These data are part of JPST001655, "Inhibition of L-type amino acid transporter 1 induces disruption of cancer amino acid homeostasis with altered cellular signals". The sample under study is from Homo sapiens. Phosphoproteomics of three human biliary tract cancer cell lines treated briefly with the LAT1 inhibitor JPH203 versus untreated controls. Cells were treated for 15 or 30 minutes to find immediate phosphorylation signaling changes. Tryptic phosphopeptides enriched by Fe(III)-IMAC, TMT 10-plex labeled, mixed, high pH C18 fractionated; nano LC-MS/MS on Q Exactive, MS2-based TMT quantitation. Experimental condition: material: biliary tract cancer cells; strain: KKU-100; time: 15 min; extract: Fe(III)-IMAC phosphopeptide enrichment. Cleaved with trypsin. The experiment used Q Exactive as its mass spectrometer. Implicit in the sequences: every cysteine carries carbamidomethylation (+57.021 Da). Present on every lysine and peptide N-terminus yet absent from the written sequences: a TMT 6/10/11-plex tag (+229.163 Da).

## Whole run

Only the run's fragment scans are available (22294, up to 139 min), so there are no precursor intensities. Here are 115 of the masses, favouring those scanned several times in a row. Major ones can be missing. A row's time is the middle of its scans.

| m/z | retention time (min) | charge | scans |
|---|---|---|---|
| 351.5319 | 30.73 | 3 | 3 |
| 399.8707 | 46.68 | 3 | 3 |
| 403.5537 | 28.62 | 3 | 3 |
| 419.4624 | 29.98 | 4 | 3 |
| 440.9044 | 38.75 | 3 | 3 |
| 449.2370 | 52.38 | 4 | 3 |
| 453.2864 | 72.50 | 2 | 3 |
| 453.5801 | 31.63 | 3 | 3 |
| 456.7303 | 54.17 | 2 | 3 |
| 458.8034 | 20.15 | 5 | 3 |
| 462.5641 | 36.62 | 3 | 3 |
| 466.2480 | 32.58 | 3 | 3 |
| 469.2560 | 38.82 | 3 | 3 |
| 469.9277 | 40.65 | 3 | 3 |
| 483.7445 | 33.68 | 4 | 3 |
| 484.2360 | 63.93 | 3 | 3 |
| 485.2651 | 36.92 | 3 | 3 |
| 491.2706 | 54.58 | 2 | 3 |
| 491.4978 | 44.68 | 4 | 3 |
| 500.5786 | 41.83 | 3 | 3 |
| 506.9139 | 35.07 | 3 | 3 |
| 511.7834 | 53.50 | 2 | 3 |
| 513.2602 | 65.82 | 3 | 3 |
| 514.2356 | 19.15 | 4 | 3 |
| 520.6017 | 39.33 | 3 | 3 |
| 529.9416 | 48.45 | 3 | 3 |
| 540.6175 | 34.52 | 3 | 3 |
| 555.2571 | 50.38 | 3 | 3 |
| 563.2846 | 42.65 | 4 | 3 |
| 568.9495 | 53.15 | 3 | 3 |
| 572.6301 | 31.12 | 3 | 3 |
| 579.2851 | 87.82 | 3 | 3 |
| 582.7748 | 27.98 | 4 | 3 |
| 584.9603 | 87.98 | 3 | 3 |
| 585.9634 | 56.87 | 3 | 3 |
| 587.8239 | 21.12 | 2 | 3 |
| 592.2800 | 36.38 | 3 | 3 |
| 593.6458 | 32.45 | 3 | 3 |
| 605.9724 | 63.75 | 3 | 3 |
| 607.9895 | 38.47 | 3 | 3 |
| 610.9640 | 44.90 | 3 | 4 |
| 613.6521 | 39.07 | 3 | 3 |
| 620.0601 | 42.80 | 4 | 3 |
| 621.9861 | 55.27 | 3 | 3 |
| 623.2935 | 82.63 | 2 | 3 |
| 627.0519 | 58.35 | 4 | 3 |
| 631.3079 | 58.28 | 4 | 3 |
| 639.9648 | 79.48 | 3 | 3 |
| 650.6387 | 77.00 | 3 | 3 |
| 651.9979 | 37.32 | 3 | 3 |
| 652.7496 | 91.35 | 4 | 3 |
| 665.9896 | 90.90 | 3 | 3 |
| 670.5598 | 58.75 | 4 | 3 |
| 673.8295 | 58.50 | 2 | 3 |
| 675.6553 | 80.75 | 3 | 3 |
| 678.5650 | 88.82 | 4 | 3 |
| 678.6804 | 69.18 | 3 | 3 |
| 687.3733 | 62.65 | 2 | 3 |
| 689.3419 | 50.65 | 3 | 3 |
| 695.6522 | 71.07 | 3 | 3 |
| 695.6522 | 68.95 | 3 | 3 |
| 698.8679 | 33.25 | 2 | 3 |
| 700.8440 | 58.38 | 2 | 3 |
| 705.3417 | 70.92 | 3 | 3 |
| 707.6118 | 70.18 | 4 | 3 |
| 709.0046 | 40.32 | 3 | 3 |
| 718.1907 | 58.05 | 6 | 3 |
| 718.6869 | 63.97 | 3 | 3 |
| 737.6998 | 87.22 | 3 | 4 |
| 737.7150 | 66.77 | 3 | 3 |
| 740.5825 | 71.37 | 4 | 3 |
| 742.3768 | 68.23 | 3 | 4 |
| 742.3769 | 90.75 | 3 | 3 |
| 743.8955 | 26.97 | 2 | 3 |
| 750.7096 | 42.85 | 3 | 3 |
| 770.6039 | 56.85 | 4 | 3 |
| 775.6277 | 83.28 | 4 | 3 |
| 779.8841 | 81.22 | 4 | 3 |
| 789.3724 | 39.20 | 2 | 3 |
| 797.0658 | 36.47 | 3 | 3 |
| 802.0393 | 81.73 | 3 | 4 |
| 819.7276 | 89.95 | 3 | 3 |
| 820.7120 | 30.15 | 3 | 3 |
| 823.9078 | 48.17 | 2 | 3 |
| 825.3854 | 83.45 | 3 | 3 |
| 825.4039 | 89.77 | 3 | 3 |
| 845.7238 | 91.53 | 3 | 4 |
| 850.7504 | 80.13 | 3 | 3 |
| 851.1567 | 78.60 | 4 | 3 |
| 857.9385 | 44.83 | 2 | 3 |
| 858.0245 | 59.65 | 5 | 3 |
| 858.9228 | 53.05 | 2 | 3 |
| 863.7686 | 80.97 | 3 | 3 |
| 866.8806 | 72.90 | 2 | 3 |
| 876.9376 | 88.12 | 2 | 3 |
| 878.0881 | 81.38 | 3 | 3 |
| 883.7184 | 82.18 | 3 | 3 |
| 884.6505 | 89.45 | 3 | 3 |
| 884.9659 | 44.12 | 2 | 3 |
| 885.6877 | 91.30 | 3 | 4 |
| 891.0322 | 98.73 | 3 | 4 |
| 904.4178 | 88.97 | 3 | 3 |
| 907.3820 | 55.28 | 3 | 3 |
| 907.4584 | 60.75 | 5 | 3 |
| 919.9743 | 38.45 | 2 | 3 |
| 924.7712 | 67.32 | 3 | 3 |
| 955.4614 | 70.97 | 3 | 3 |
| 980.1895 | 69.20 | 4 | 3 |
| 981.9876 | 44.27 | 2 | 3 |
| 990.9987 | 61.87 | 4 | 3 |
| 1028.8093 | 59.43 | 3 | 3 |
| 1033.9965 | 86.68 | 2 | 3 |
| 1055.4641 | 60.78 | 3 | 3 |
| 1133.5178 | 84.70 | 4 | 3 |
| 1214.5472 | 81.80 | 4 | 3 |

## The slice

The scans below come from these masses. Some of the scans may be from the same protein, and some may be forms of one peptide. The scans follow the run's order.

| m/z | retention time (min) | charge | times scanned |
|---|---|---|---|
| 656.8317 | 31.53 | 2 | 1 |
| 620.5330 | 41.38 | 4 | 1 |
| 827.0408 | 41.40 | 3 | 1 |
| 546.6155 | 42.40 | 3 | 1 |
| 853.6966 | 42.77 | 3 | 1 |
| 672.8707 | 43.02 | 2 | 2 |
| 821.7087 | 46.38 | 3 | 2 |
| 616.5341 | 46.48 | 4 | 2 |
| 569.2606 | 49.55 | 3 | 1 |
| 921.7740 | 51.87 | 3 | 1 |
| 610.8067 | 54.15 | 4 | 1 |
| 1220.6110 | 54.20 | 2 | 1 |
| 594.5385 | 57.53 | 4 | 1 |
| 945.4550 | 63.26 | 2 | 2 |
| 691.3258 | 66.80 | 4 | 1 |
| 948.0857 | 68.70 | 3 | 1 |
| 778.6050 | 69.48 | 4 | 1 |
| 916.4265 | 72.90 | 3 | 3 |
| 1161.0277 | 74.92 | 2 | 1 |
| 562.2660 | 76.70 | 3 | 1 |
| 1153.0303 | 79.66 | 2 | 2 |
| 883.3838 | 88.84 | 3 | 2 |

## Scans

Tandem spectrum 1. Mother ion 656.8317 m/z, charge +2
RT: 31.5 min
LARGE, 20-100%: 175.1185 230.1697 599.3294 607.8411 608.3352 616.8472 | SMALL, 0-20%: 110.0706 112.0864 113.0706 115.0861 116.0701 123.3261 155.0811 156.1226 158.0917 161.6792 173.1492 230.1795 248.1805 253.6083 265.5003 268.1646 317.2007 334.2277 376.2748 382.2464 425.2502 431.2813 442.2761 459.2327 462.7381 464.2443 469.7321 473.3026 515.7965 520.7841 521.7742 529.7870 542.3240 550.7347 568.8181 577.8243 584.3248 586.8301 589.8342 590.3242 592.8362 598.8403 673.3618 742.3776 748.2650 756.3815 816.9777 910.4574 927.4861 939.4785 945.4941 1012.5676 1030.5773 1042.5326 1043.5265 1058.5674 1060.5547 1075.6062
Peptide: SRS(+79.97)GSSPGLR, 90% or SRSGSS(+79.97)PGLR, 5%
Positional isomers that this scan does not fully resolve.
Peaks accounted for under the best match:
607.8411 parent-H3PO4++
175.1185 y1
230.1697 intact tag
742.3776 y8-H3PO4
442.2761 y4
425.2502 y4-NH3
112.0864 imm R-NH3
673.3618 y7
473.3026 b2
158.0917 y1-NH3
927.4861 b8-H3PO4
268.1646 internal PGL
317.2007 b1
464.2443 b8-H3PO4++
542.3240 b3-H3PO4
520.7841 b9-H3PO4++

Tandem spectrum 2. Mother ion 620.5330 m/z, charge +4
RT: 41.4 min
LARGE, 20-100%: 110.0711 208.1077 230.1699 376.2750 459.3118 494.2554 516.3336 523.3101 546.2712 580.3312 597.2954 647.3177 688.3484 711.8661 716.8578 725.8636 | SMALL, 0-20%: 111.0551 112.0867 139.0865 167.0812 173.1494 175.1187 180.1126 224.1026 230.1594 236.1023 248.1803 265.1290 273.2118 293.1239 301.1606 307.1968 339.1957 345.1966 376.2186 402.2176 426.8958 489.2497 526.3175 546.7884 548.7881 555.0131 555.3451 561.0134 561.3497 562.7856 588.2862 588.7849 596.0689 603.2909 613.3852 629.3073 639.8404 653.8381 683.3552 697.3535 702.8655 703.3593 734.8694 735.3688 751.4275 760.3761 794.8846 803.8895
Peptide: DGSGTPSRHS(+79.97)LSGSS(+79.97)PGM(+15.99)K, 85% or DGSGTPSRHS(+79.97)LSGS(+79.97)SPGM(+15.99)K, 10%
Positional isomers that this scan does not fully resolve.
Peaks accounted for under the best match:
516.3336 y3-CH4SO
376.2750 y1
230.1699 intact tag
725.8636 b13-H3PO4++
459.3118 y2-CH4SO
597.2954 b10-H3PO4++
580.3312 y3
546.2712 b4
647.3177 b5
110.0711 imm H
494.2554 b8++
523.3101 y2
339.1957 y4++
653.8381 b11-H3PO4++
345.1966 b1
562.7856 b9++
697.3535 b12-H3PO4++
489.2497 b3
613.3852 y4-CH4SO
307.1968 y4-CH4SO++
629.3073 b5-H2O
402.2176 b2
112.0867 imm R-NH3

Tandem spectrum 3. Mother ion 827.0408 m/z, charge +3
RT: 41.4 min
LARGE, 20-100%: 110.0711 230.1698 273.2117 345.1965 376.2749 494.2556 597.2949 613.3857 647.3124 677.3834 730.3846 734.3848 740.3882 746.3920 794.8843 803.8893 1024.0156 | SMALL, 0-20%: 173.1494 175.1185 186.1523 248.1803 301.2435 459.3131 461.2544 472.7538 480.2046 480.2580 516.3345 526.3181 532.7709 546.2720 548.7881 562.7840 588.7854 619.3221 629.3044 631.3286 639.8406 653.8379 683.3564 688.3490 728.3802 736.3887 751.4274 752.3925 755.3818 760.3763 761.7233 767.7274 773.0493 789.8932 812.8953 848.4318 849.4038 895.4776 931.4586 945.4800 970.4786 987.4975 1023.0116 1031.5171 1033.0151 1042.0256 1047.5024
Same neutral mass as scan 2, in a different charge state and at about the same time. Shared peaks include scan 2's b1, b4, b5, b8++, b9++ and y1.
Peptide: DGSGTPSRHS(+79.97)LSGSS(+79.97)PGM(+15.99)K, 55% or DGSGTPSRHS(+79.97)LS(+79.97)GSSPGM(+15.99)K, 25% or DGSGTPSRHS(+79.97)LSGS(+79.97)SPGM(+15.99)K, 20%
Positional isomers that this scan does not fully resolve.
Peaks accounted for under the best match:
230.1698 intact tag
613.3857 y4-CH4SO
597.2949 b10-H3PO4++
494.2556 b8++
345.1965 b1
376.2749 y1
647.3124 b5
110.0711 imm H
677.3834 y4
619.3221 a5
562.7840 b9++
459.3131 y2-CH4SO
653.8379 b11-H3PO4++
629.3044 b5-H2O
546.2720 b4
970.4786 b8-NH3
987.4975 b8
516.3345 y3-CH4SO
461.2544 a3

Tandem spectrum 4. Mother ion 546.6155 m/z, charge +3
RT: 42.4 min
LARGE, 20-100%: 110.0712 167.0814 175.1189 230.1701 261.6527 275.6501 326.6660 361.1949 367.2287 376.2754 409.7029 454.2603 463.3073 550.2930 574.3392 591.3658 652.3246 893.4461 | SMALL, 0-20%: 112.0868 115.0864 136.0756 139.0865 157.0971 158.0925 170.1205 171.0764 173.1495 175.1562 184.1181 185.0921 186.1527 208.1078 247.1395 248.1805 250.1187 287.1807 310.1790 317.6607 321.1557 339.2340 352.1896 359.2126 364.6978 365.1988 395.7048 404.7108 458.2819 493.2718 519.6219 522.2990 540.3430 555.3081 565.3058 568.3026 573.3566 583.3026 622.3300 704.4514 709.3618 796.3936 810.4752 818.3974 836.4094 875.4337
Peptide: HSES(+79.97)PSLQSK, 99%
Peaks accounted for:
230.1701 intact tag
463.3073 y2
367.2287 b1
652.3246 b4-H3PO4
376.2754 y1
591.3658 y3
326.6660 b4-H3PO4++
574.3392 y3-NH3
110.0712 imm H
454.2603 b2
583.3026 b3
339.2340 a1
287.1807 y3-H2O++
704.4514 y4
184.1181 b1++
836.4094 b6-H3PO4
555.3081 a3
573.3566 y3-H2O

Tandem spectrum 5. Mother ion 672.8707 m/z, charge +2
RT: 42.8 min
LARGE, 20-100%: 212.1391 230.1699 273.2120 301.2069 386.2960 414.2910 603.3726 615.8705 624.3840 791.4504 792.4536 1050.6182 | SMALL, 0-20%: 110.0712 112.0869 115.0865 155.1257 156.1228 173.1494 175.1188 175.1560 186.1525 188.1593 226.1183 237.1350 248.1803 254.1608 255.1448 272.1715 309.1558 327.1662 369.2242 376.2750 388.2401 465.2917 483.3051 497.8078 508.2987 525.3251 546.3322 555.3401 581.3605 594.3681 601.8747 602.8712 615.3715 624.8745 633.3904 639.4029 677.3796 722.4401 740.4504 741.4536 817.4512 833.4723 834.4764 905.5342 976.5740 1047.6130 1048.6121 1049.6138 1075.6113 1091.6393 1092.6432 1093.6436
Peptide: ALPQT(+79.97)PRPR, 99%
Peaks accounted for:
230.1699 intact tag
301.2069 b1
414.2910 b2
273.2120 a1
386.2960 a2
272.1715 y2
525.3251 y4
254.1608 y2-H2O
722.4401 b5-H3PO4
175.1188 y1
508.2987 y4-NH3
255.1448 y2-NH3
112.0869 imm R-NH3
639.4029 b4
833.4723 y7-H3PO4

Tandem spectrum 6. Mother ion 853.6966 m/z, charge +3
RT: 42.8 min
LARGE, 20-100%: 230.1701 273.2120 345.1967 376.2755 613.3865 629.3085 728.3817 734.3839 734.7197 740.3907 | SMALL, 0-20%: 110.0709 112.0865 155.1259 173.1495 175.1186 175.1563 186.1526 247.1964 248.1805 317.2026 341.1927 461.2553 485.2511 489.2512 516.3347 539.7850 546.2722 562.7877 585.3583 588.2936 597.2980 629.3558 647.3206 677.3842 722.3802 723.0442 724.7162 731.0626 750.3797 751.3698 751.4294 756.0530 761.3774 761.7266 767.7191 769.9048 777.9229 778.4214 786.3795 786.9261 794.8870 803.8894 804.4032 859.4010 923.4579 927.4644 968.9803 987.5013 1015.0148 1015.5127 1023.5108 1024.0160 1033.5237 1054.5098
Peptide: DGSGTPSRHS(+79.97)LSGS(+79.97)S(+79.97)PGM(+15.99)K, 35% or DGSGTPSRHS(+79.97)LS(+79.97)GSS(+79.97)PGM(+15.99)K, 30% or DGSGTPS(+79.97)RHSLSGS(+79.97)S(+79.97)PGM(+15.99)K, 10% or DGSGTPS(+79.97)RHSLS(+79.97)GSS(+79.97)PGM(+15.99)K, 10% or other, 15%
Positional isomers that this scan does not fully resolve.
Peaks accounted for under the best match:
629.3085 b5-H2O
230.1701 intact tag
613.3865 y4-CH4SO
345.1967 b1
376.2755 y1
110.0709 imm H
677.3842 y4
485.2511 b8-H2O++
647.3206 b5
516.3347 y3-CH4SO
546.2722 b4
489.2512 b3
597.2980 b10-H3PO4++
317.2026 a1
461.2553 a3
112.0865 imm R-NH3
341.1927 internal PSR
562.7877 b9++
987.5013 b8

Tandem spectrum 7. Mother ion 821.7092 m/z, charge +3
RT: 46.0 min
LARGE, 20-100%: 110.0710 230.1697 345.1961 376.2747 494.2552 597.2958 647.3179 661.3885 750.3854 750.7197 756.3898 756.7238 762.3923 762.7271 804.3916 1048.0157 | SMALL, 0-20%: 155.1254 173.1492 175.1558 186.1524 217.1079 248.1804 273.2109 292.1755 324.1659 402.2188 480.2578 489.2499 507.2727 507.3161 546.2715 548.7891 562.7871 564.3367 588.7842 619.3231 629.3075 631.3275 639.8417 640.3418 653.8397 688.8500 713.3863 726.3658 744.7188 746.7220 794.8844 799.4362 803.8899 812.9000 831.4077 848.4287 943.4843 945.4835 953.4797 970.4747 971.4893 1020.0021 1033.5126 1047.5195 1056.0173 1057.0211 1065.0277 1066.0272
Compared with scan 2, the neutral mass is about 16.00 Da lighter. Shared peaks include that scan's b1, b2, b3, b4, b5, b8++, b9++ and y1. Shifted by that mass: that scan's y2 to 507.3161, y3 to 564.3367.
Peptide: DGSGTPSRHS(+79.97)LSGSS(+79.97)PGMK, 65% or DGSGTPSRHS(+79.97)LS(+79.97)GSSPGMK, 15% or DGSGTPSRHS(+79.97)LSGS(+79.97)SPGMK, 15%
Positional isomers that this scan does not fully resolve.
Peaks accounted for under the best match:
230.1697 intact tag
661.3885 y4
376.2747 y1
345.1961 b1
647.3179 b5
597.2958 b10-H3PO4++
110.0710 imm H
494.2552 b8++
619.3231 a5
629.3075 b5-H2O
546.2715 b4
564.3367 y3
970.4747 b8-NH3
507.3161 y2
726.3658 b6-H2O
489.2499 b3
562.7871 b9++
402.2188 b2
653.8397 b11-H3PO4++
831.4077 b7

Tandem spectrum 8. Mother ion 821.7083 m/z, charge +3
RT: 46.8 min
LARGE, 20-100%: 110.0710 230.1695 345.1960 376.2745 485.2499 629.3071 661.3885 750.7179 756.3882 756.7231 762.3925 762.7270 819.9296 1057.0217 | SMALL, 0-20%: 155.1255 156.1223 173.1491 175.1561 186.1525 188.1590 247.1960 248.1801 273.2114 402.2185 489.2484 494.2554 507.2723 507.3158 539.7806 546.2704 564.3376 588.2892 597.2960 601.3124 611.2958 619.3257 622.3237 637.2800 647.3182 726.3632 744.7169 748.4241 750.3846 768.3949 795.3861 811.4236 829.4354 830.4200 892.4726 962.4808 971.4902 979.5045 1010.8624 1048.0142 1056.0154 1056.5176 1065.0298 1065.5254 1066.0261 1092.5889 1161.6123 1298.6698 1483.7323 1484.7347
Peptide: DGSGTPS(+79.97)RHS(+79.97)LSGSSPGMK, 50% or DGSGT(+79.97)PSRHS(+79.97)LSGSSPGMK, 50%
Positional isomers that this scan does not fully resolve.
Peaks accounted for under the best match:
230.1695 intact tag
629.3071 b5-H2O
661.3885 y4
376.2745 y1
345.1960 b1
110.0710 imm H
485.2499 b8-H3PO4++
979.5045 y8
748.4241 y5
546.2704 b4
489.2484 b3
564.3376 y3
647.3182 b5
1161.6123 y10-H3PO4
892.4726 y7
962.4808 y8-NH3
402.2185 b2
1092.5889 y9
726.3632 b6-H2O
637.2800 b10-H3PO4++
619.3257 a5
507.3158 y2
1298.6698 y11-H3PO4

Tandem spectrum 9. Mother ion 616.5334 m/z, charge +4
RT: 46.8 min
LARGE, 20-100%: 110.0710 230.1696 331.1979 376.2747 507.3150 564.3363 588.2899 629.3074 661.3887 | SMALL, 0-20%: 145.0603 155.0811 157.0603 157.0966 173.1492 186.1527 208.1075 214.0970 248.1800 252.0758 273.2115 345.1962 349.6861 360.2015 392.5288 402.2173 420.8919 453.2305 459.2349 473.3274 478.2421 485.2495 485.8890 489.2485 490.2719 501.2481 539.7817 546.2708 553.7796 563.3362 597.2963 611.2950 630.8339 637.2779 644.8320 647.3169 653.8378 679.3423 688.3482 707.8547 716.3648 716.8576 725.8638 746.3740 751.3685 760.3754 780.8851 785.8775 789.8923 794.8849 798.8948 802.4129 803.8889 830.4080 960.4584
Peptide: DGSGTPS(+79.97)RHSLSGSS(+79.97)PGMK, 45% or DGSGT(+79.97)PSRHSLSGSS(+79.97)PGMK, 25% or DGSGTPS(+79.97)RHSLSGS(+79.97)SPGMK, 10% or DGSGT(+79.97)PSRHSLSGS(+79.97)SPGMK, 5%
Positional isomers that this scan does not fully resolve.
Peaks accounted for under the best match:
564.3363 y3
376.2747 y1
629.3074 b5-H2O
661.3887 y4
230.1696 intact tag
507.3150 y2
110.0710 imm H
331.1979 y4++
155.0811 internal PG
345.1962 b1
546.2708 b4
485.2495 b8-H3PO4++
489.2485 b3
553.7796 b9-H3PO4++
402.2173 b2
597.2963 b10-H3PO4++
637.2779 b10-H2O++
647.3169 b5
145.0603 internal GS
725.8638 b13-H3PO4++
653.8378 b11-H3PO4++

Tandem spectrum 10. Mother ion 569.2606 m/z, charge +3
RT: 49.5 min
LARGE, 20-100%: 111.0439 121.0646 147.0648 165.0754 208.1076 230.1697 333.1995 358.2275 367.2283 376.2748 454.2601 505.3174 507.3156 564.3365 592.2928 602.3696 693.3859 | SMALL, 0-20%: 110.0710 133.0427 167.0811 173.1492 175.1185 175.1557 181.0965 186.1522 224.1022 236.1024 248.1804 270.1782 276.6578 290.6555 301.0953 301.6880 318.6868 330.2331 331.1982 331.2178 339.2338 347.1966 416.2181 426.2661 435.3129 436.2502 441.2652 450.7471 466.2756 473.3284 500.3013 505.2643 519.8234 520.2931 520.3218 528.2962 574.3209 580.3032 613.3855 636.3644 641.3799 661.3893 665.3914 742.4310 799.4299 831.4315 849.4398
Peptide: HSLS(+79.97)GSS(+79.97)PGMK, 65% or HSLS(+79.97)GS(+79.97)SPGMK, 20% or other, 15%
Positional isomers that this scan does not fully resolve.
Peaks accounted for under the best match:
230.1697 intact tag
376.2748 y1
564.3365 y3
367.2283 b1
454.2601 b2
507.3156 y2
693.3859 b5-H3PO4
110.0710 imm H
661.3893 y4
347.1966 b5-H3PO4++
339.2338 a1
318.6868 b4-H3PO4++
636.3644 b4-H3PO4
436.2502 b2-H2O
331.1982 y4++
426.2661 a2

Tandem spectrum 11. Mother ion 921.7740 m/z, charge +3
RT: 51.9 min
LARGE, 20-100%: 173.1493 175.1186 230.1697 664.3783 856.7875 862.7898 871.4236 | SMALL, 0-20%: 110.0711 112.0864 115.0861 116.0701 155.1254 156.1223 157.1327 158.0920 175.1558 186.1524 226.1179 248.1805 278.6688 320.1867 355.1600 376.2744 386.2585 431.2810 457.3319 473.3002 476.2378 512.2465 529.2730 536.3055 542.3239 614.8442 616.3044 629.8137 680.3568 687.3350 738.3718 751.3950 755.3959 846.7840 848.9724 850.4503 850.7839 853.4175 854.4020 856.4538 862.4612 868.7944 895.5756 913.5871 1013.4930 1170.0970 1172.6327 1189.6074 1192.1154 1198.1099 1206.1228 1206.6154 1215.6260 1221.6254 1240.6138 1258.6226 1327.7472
Peptide: SRS(+79.97)GS(+79.97)SQELDVKPSASPQER, 35% or SRS(+79.97)GSS(+79.97)QELDVKPSASPQER, 30% or SRSGS(+79.97)S(+79.97)QELDVKPSASPQER, 15% or other, 20%
Positional isomers that this scan does not fully resolve.
Peaks accounted for under the best match:
230.1697 intact tag
871.4236 y8
664.3783 y10++
175.1186 y1
687.3350 y6
529.2730 y4
112.0864 imm R-NH3
542.3239 b3-H3PO4
473.3002 b2
512.2465 y4-NH3
614.8442 y9++
158.0920 y1-NH3
616.3044 y5
355.1600 internal PQE
854.4020 y8-NH3
853.4175 y8-H2O
1327.7472 y10

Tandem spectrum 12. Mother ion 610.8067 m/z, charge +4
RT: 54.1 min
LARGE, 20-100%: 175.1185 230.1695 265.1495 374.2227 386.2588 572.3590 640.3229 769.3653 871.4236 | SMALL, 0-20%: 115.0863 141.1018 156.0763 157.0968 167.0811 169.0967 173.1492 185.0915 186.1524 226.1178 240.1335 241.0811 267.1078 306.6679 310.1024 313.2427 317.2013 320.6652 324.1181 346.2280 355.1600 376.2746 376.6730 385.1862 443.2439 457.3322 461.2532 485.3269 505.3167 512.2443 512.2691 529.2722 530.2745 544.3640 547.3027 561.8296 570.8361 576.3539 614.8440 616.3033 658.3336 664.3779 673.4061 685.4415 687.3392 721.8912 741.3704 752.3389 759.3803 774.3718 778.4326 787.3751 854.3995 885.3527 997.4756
Peptide: SGSS(+79.97)QELDVKPSASPQER, 85% or SGS(+79.97)SQELDVKPSASPQER, 15%
Positional isomers that this scan does not fully resolve.
Peaks accounted for under the best match:
230.1695 intact tag
871.4236 y8
374.2227 b2
572.3590 internal DVK
175.1185 y1
664.3779 y10++
721.8912 y11++
787.3751 b6-H3PO4
614.8440 y9++
658.3336 b5-H3PO4
443.2439 b3-H2O
530.2745 b4-H3PO4
774.3718 y7
317.2013 b1
529.2722 y4
512.2443 y4-NH3
687.3392 y6
778.4326 y12++
616.3033 y5
685.4415 internal LDVK
461.2532 b3
885.3527 b6
355.1600 internal PQE
346.2280 a2
854.3995 y8-NH3

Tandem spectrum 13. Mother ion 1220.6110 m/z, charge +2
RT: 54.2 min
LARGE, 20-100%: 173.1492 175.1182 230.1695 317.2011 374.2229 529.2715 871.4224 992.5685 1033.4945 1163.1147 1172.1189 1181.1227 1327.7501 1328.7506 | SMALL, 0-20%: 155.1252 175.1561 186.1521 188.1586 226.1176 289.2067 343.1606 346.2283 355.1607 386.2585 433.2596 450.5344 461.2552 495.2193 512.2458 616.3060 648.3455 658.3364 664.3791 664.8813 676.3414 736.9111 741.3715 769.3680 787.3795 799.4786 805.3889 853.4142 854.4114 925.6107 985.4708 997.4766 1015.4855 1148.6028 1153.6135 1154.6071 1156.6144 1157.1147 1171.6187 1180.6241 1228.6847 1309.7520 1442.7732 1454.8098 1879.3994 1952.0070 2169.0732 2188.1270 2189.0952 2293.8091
The same neutral mass as scan 12, at another charge and at about the same time. Shared peaks include scan 12's b1, b2, b3, y1, y4, y5, y8 and y10++.
Peptide: SGSS(+79.97)QELDVKPSASPQER, 98%
Peaks accounted for:
230.1695 intact tag
871.4224 y8
529.2715 y4
1328.7506 y10 isotope
175.1182 y1
1327.7501 y10
317.2011 b1
374.2229 b2
1015.4855 b8-H3PO4
664.8813 y10++ isotope
433.2596 a3
616.3060 y5
664.3791 y10++
289.2067 a1
787.3795 b6-H3PO4
512.2458 y4-NH3
461.2552 b3
1171.6187 parent-H3PO4++
1228.6847 y9
1442.7732 y11
346.2283 a2
658.3364 b5-H3PO4
854.4114 y8-H2O isotope
853.4142 y8-H2O
343.1606 internal PSAS
355.1607 internal PQE

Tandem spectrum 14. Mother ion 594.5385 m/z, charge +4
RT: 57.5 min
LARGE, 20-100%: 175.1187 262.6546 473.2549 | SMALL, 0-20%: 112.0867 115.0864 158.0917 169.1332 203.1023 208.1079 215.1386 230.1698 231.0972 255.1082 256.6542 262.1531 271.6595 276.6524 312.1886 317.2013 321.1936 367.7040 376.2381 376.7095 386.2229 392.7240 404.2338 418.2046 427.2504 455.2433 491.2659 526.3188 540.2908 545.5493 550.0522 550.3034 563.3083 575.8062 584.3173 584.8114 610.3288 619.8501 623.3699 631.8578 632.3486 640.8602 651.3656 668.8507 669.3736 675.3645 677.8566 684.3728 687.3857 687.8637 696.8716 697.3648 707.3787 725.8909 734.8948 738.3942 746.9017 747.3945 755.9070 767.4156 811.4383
Peptide: SSS(+79.97)PVTELASRS(+79.97)PIRQDR, 80% or SSS(+79.97)PVTELAS(+79.97)RSPIRQDR, 15%
Positional isomers that this scan does not fully resolve.
Peaks accounted for under the best match:
473.2549 b3-H3PO4
175.1187 y1
392.7240 y6++
317.2013 b1
230.1698 intact tag
112.0867 imm R-NH3
755.9070 y13-H3PO4++
669.3736 b5-H3PO4
404.2338 b2
610.3288 internal PIRQD
584.3173 y10-H3PO4++
262.1531 y6+++
640.8602 y11-H3PO4++
418.2046 y3
376.2381 a2
386.2229 b2-H2O
687.3857 y5
767.4156 y6-NH3
158.0917 y1-NH3

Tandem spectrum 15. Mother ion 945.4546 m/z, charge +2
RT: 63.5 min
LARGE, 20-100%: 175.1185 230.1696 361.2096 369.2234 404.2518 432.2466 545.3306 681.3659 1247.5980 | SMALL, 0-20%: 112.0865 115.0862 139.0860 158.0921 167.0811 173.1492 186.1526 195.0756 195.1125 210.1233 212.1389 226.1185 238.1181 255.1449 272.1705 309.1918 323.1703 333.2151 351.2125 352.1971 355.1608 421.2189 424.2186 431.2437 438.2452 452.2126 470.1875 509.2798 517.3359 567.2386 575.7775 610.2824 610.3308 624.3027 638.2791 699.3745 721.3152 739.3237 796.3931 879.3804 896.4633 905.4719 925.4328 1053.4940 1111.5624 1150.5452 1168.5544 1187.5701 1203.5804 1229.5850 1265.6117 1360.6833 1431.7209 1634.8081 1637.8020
Peptide: MALPPQEDATAS(+79.97)PPR, 90% or MALPPQEDAT(+79.97)ASPPR, 5%
Positional isomers that this scan does not fully resolve.
Peaks accounted for under the best match:
432.2466 b2
545.3306 b3
369.2234 y3
361.2096 b1
1247.5980 y12-H3PO4
230.1696 intact tag
681.3659 y7-H3PO4
404.2518 a2
175.1185 y1
517.3359 a3
333.2151 a1
1150.5452 y11-H3PO4
567.2386 y10-H2O++
896.4633 parent-H3PO4++
796.3931 y8-H3PO4
352.1971 y3-NH3
226.1185 internal PQ
1431.7209 y14-H3PO4
624.3027 y12-H3PO4++
255.1449 y2-NH3
509.2798 y5-H3PO4
351.2125 y3-H2O
452.2126 internal PPQE
438.2452 y4-H3PO4
272.1705 y2
1360.6833 y13-H3PO4
925.4328 y9-H3PO4
323.1703 internal PPQ
638.2791 internal PPQEDA
575.7775 y11-H3PO4++
721.3152 y13-NH3++
470.1875 internal PQED
355.1608 internal PQE
1111.5624 b8
1053.4940 y10-H3PO4
195.1125 internal PP
158.0921 y1-NH3
610.3308 y6-H3PO4
112.0865 imm R-NH3

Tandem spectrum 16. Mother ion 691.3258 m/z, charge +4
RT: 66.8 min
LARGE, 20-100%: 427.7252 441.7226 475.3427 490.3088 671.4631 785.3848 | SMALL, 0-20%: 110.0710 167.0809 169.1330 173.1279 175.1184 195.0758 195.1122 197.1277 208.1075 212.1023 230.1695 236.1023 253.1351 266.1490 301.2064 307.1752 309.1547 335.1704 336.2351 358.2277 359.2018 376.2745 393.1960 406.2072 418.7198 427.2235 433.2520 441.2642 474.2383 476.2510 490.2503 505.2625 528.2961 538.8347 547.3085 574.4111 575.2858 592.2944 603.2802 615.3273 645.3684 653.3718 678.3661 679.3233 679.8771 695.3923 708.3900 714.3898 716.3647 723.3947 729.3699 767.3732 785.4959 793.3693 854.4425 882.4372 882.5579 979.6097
Peptide: AGM(+15.99)SSNQSISS(+79.97)PVLDAVPRT(+79.97)PSR, 55% or AGM(+15.99)SSNQS(+79.97)ISSPVLDAVPRT(+79.97)PSR, 20% or AGM(+15.99)SSNQSIS(+79.97)SPVLDAVPRT(+79.97)PSR, 10% or other, 15%
Positional isomers that this scan does not fully resolve.
Peaks accounted for under the best match:
230.1695 intact tag
359.2018 y3
505.2625 b3
358.2277 b2
433.2520 y8-H3PO4++
592.2944 b4
645.3684 y12-H3PO4++
175.1184 y1
729.3699 b6-CH4SO
695.3923 y6-H3PO4
793.3693 b6
679.3233 b5
441.2642 b3-CH4SO
528.2961 b4-CH4SO
547.3085 y10-H3PO4++
301.2064 b1
615.3273 b5-CH4SO

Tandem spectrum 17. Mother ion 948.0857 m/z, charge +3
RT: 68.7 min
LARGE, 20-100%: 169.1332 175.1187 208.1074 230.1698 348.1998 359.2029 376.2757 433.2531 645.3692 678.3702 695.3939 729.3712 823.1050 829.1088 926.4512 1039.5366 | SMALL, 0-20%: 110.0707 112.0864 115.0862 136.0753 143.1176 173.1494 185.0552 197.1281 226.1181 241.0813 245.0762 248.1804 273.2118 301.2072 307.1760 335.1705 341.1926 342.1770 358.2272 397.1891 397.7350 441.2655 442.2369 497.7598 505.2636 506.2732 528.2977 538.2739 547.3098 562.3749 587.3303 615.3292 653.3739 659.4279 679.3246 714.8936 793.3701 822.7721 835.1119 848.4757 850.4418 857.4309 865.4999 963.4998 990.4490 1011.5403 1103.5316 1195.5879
Peptide: AGM(+15.99)SSNQS(+79.97)ISS(+79.97)PVLDAVPRT(+79.97)PSR, 45% or AGM(+15.99)SSNQSIS(+79.97)S(+79.97)PVLDAVPRT(+79.97)PSR, 20% or AGM(+15.99)S(+79.97)SNQSISS(+79.97)PVLDAVPRT(+79.97)PSR, 10% or AGM(+15.99)SSNQS(+79.97)IS(+79.97)SPVLDAVPRT(+79.97)PSR, 10% or other, 15%
Positional isomers that this scan does not fully resolve.
Peaks accounted for under the best match:
230.1698 intact tag
359.2029 y3
175.1187 y1
433.2531 y8-H3PO4++
348.1998 y6-H3PO4++
729.3712 b6-CH4SO
695.3939 y6-H3PO4
645.3692 y12-H3PO4++
169.1332 internal PV-CO
793.3701 b6
273.2118 a1
397.1891 y6++
528.2977 b4-CH4SO
990.4490 b8-H3PO4
197.1281 internal PV
301.2072 b1
547.3098 y10-H3PO4++
1103.5316 b9-H3PO4
358.2272 b2
857.4309 b7-CH4SO
865.4999 y8-H3PO4
442.2369 y4-H3PO4
112.0864 imm R-NH3
342.1770 y3-NH3
397.7350 y7-H3PO4++
615.3292 b5-CH4SO
441.2655 b3-CH4SO
341.1926 y3-H2O
679.3246 b5
505.2636 b3

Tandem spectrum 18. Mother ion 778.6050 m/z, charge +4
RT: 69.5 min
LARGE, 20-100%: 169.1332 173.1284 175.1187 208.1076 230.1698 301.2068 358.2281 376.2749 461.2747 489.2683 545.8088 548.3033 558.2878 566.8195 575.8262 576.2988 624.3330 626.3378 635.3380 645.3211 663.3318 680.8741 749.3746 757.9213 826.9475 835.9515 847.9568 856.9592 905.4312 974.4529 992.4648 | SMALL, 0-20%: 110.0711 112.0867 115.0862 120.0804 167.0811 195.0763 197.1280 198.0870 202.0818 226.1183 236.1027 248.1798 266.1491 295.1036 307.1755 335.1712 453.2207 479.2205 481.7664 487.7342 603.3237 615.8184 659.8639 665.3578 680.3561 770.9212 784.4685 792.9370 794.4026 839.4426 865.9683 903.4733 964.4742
Peptide: AGMSSNQSIS(+79.97)S(+79.97)PVLDAVPRTPS(+79.97)RER, 45% or AGMSSNQSISS(+79.97)PVLDAVPRT(+79.97)PS(+79.97)RER, 20% or AGMSSNQSIS(+79.97)SPVLDAVPRT(+79.97)PS(+79.97)RER, 10% or AGMSSNQSIS(+79.97)S(+79.97)PVLDAVPRT(+79.97)PSRER, 5% or other, 20%
Positional isomers that this scan does not fully resolve.
Peaks accounted for under the best match:
489.2683 b3
576.2988 b4
230.1698 intact tag
663.3318 b5
175.1187 y1
358.2281 b2
974.4529 b8-H2O
645.3211 b5-H2O
626.3378 y5-H3PO4
558.2878 y14+++
992.4648 b8
905.4312 b7
461.2747 a3
301.2068 b1
548.3033 a4
635.3380 a5
575.8262 y10-H3PO4++
112.0867 imm R-NH3
964.4742 a8

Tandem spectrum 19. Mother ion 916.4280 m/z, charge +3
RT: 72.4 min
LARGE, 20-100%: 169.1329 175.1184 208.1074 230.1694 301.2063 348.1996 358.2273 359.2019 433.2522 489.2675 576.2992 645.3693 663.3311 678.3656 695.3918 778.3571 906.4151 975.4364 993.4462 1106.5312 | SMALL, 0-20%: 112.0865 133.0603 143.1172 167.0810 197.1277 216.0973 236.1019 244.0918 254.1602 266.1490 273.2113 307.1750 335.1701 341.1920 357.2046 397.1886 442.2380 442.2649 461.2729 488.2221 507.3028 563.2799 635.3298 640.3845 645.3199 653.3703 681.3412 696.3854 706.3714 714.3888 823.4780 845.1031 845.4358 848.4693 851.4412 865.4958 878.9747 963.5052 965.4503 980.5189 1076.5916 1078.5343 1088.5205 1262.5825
Peptide: AGMSSNQSISS(+79.97)PVLDAVPRT(+79.97)PSR isolated at M+1, 65% or AGMSSNQSIS(+79.97)SPVLDAVPRT(+79.97)PSR isolated at M+1, 15% or other, 20%
Positional isomers that this scan does not fully resolve.
Peaks accounted for under the best match:
359.2019 y3
230.1694 intact tag
433.2522 y8-H3PO4++
663.3311 b5
175.1184 y1
489.2675 b3
576.2992 b4
348.1996 y6-H3PO4++
695.3918 y6-H3PO4
645.3693 y12-H3PO4++
975.4364 b8-NH3
358.2273 b2
301.2063 b1
169.1329 internal PV-CO
865.4958 y8-H3PO4
461.2729 a3
273.2113 a1
197.1277 internal PV
112.0865 imm R-NH3
341.1920 y3-H2O
397.1886 y6++
1088.5205 b9-NH3
442.2380 y4-H3PO4
980.5189 y9-H3PO4
254.1602 internal PR
645.3199 b5-H2O
216.0973 internal QS

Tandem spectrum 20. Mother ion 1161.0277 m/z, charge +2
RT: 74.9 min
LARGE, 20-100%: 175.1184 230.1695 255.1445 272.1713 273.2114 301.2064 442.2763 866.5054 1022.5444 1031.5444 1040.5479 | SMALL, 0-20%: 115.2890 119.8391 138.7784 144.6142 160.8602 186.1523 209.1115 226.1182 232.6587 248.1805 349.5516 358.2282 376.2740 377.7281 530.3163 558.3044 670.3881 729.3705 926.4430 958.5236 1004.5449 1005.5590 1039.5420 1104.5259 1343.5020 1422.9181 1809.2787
Peptide: AGM(+15.99)S(+79.97)SNQSISS(+79.97)PVLDAVPR, 40% or AGM(+15.99)SS(+79.97)NQSISS(+79.97)PVLDAVPR, 30% or AGM(+15.99)SSNQS(+79.97)ISS(+79.97)PVLDAVPR, 5% or other, 25%
Positional isomers that this scan does not fully resolve.
Peaks accounted for under the best match:
442.2763 y4
230.1695 intact tag
272.1713 y2
866.5054 y8
255.1445 y2-NH3
175.1184 y1
273.2114 a1
301.2064 b1
358.2282 b2
670.3881 y6

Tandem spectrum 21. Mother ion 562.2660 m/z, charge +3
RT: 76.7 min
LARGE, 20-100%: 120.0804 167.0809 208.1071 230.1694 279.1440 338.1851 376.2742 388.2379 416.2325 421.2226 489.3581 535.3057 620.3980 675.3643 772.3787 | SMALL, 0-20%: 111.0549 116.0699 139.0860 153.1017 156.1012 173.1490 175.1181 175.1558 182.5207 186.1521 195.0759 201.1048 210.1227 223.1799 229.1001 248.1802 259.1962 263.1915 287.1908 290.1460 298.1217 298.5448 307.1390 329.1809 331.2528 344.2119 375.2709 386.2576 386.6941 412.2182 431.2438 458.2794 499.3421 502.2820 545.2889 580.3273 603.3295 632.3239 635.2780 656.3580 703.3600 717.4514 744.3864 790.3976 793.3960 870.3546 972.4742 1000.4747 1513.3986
Peptide: GEFS(+79.97)AS(+79.97)PMLK, 99%
Peaks accounted for:
376.2742 y1
489.3581 y2
416.2325 b2
620.3980 y3
120.0804 imm F
230.1694 intact tag
535.3057 a3
388.2379 a2
632.3239 b4-H3PO4
287.1908 b1
201.1048 internal PM-CO
870.3546 b6-H3PO4
703.3600 b5-H3PO4
717.4514 y4
545.2889 b3-H2O
635.2780 y8++
229.1001 internal PM
259.1962 a1

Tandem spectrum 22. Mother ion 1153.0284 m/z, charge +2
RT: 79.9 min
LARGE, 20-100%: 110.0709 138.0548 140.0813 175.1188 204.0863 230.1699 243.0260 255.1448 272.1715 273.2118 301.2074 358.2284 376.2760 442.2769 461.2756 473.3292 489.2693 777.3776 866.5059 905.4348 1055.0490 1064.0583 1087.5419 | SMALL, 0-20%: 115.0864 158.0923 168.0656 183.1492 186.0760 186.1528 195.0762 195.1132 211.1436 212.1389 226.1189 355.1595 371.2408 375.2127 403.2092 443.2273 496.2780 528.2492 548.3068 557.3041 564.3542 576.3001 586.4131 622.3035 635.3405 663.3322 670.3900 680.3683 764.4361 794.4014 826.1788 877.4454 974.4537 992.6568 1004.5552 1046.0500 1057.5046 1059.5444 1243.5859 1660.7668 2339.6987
Peptide: AGMSSNQS(+79.97)ISS(+79.97)PVLDAVPR, 70% or AGMSSNQSIS(+79.97)S(+79.97)PVLDAVPR, 20% or AGMSSNQS(+79.97)IS(+79.97)SPVLDAVPR, 10%
Positional isomers that this scan does not fully resolve.
Peaks accounted for under the best match:
442.2769 y4
230.1699 intact tag
866.5059 y8
272.1715 y2
255.1448 y2-NH3
175.1188 y1
905.4348 b7
358.2284 b2
301.2074 b1
489.2693 b3
461.2756 a3
777.3776 b6
273.2118 a1
1087.5419 b9-H3PO4
576.3001 b4
974.4537 b8-H3PO4
670.3900 y6
158.0923 y1-NH3
635.3405 a5
877.4454 a7
557.3041 y5
663.3322 b5
371.2408 y3
496.2780 internal PVLDA
548.3068 a4

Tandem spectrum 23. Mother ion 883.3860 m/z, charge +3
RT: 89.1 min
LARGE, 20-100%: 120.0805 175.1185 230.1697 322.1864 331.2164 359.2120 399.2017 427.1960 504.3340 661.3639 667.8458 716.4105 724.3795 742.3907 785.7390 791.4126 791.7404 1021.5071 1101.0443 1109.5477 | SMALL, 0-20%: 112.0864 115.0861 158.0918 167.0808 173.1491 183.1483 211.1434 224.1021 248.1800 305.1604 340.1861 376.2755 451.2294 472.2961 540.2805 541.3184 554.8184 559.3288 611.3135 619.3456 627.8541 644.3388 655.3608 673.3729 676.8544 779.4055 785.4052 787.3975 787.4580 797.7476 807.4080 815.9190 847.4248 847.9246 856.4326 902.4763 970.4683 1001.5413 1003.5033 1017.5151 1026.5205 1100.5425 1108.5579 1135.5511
Peptide: ELSNS(+79.97)PLRENS(+79.97)FGS(+79.97)PLEFR, 95%
Peaks accounted for:
322.1864 y2
120.0805 imm F
661.3639 y5
175.1185 y1
359.2120 b1
230.1697 intact tag
742.3907 b5-H3PO4
331.2164 a1
183.1483 internal PL-CO
655.3608 b4-H2O
158.0918 y1-NH3
472.2961 b2
305.1604 y2-NH3
541.3184 b3-H2O
559.3288 b3
340.1861 internal PLE
673.3729 b4
112.0864 imm R-NH3
554.8184 b8-H3PO4++
451.2294 y3
644.3388 y5-NH3
619.3456 b9-H3PO4++
211.1434 internal PL

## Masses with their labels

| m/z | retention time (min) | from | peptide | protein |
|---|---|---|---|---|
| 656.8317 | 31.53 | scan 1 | SRS(+79.97)GSSPGLR (site uncertain) | SRRM2 |
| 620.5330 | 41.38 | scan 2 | DGSGTPSRHS(+79.97)LSGSS(+79.97)PGM(+15.99)K (site uncertain) | SRRM2 |
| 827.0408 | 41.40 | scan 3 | DGSGTPSRHS(+79.97)LSGSS(+79.97)PGM(+15.99)K (site uncertain) | SRRM2 |
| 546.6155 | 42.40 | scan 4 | HSES(+79.97)PSLQSK | SRRM2 |
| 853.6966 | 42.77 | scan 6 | DGSGTPSRHS(+79.97)LSGS(+79.97)S(+79.97)PGM(+15.99)K (only a guess) | SRRM2, if the peptide is right |
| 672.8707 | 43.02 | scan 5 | ALPQT(+79.97)PRPR | SRRM2 |
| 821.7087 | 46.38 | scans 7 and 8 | DGSGTPSRHS(+79.97)LSGSS(+79.97)PGMK (site uncertain) | SRRM2 |
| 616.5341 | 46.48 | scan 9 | DGSGTPS(+79.97)RHSLSGSS(+79.97)PGMK (site uncertain) | SRRM2 |
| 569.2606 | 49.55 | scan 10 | HSLS(+79.97)GSS(+79.97)PGMK (site uncertain) | SRRM2 |
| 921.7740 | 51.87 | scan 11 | SRS(+79.97)GS(+79.97)SQELDVKPSASPQER (only a guess) | SRRM2, if the peptide is right |
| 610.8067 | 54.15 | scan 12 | SGSS(+79.97)QELDVKPSASPQER (site uncertain) | SRRM2 |
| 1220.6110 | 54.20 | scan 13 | SGSS(+79.97)QELDVKPSASPQER | SRRM2 |
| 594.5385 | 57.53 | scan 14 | SSS(+79.97)PVTELASRS(+79.97)PIRQDR (site uncertain) | SRRM2 |
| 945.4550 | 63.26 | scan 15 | MALPPQEDATAS(+79.97)PPR (site uncertain) | SRRM2 |
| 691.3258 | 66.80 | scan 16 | AGM(+15.99)SSNQSISS(+79.97)PVLDAVPRT(+79.97)PSR (site uncertain) | SRRM2 |
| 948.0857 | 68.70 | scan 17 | AGM(+15.99)SSNQS(+79.97)ISS(+79.97)PVLDAVPRT(+79.97)PSR (site uncertain) | SRRM2 |
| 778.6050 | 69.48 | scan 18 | AGMSSNQSIS(+79.97)S(+79.97)PVLDAVPRTPS(+79.97)RER (only a guess) | SRRM2, if the peptide is right |
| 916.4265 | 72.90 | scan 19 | AGMSSNQSISS(+79.97)PVLDAVPRT(+79.97)PSR isolated at M+1 (site uncertain) | SRRM2 |
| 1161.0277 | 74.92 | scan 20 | AGM(+15.99)S(+79.97)SNQSISS(+79.97)PVLDAVPR (only a guess) | SRRM2, if the peptide is right |
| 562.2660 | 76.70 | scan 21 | GEFS(+79.97)AS(+79.97)PMLK | SRRM2 |
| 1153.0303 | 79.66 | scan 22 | AGMSSNQS(+79.97)ISS(+79.97)PVLDAVPR (site uncertain) | SRRM2 |
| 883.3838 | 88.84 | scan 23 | ELSNS(+79.97)PLRENS(+79.97)FGS(+79.97)PLEFR | SRRM2 |

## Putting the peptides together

- Scans 1, 2, 3, 4, 5, 7, 8, 9, 10, 12, 13, 14, 15, 16, 17, 19, 21, 22 and 23: 12 peptides of Serine/arginine repetitive matrix protein 2 (SRRM2, Q9UQ35). These scans cover residues 1080-1089, 1101-1128, 1168-1182, 1316-1334, 1394-1416, 1439-1467, 1488-1496 and 1539-1556 of its 2752 residues. Scans 6, 11, 18 and 20 may belong here too.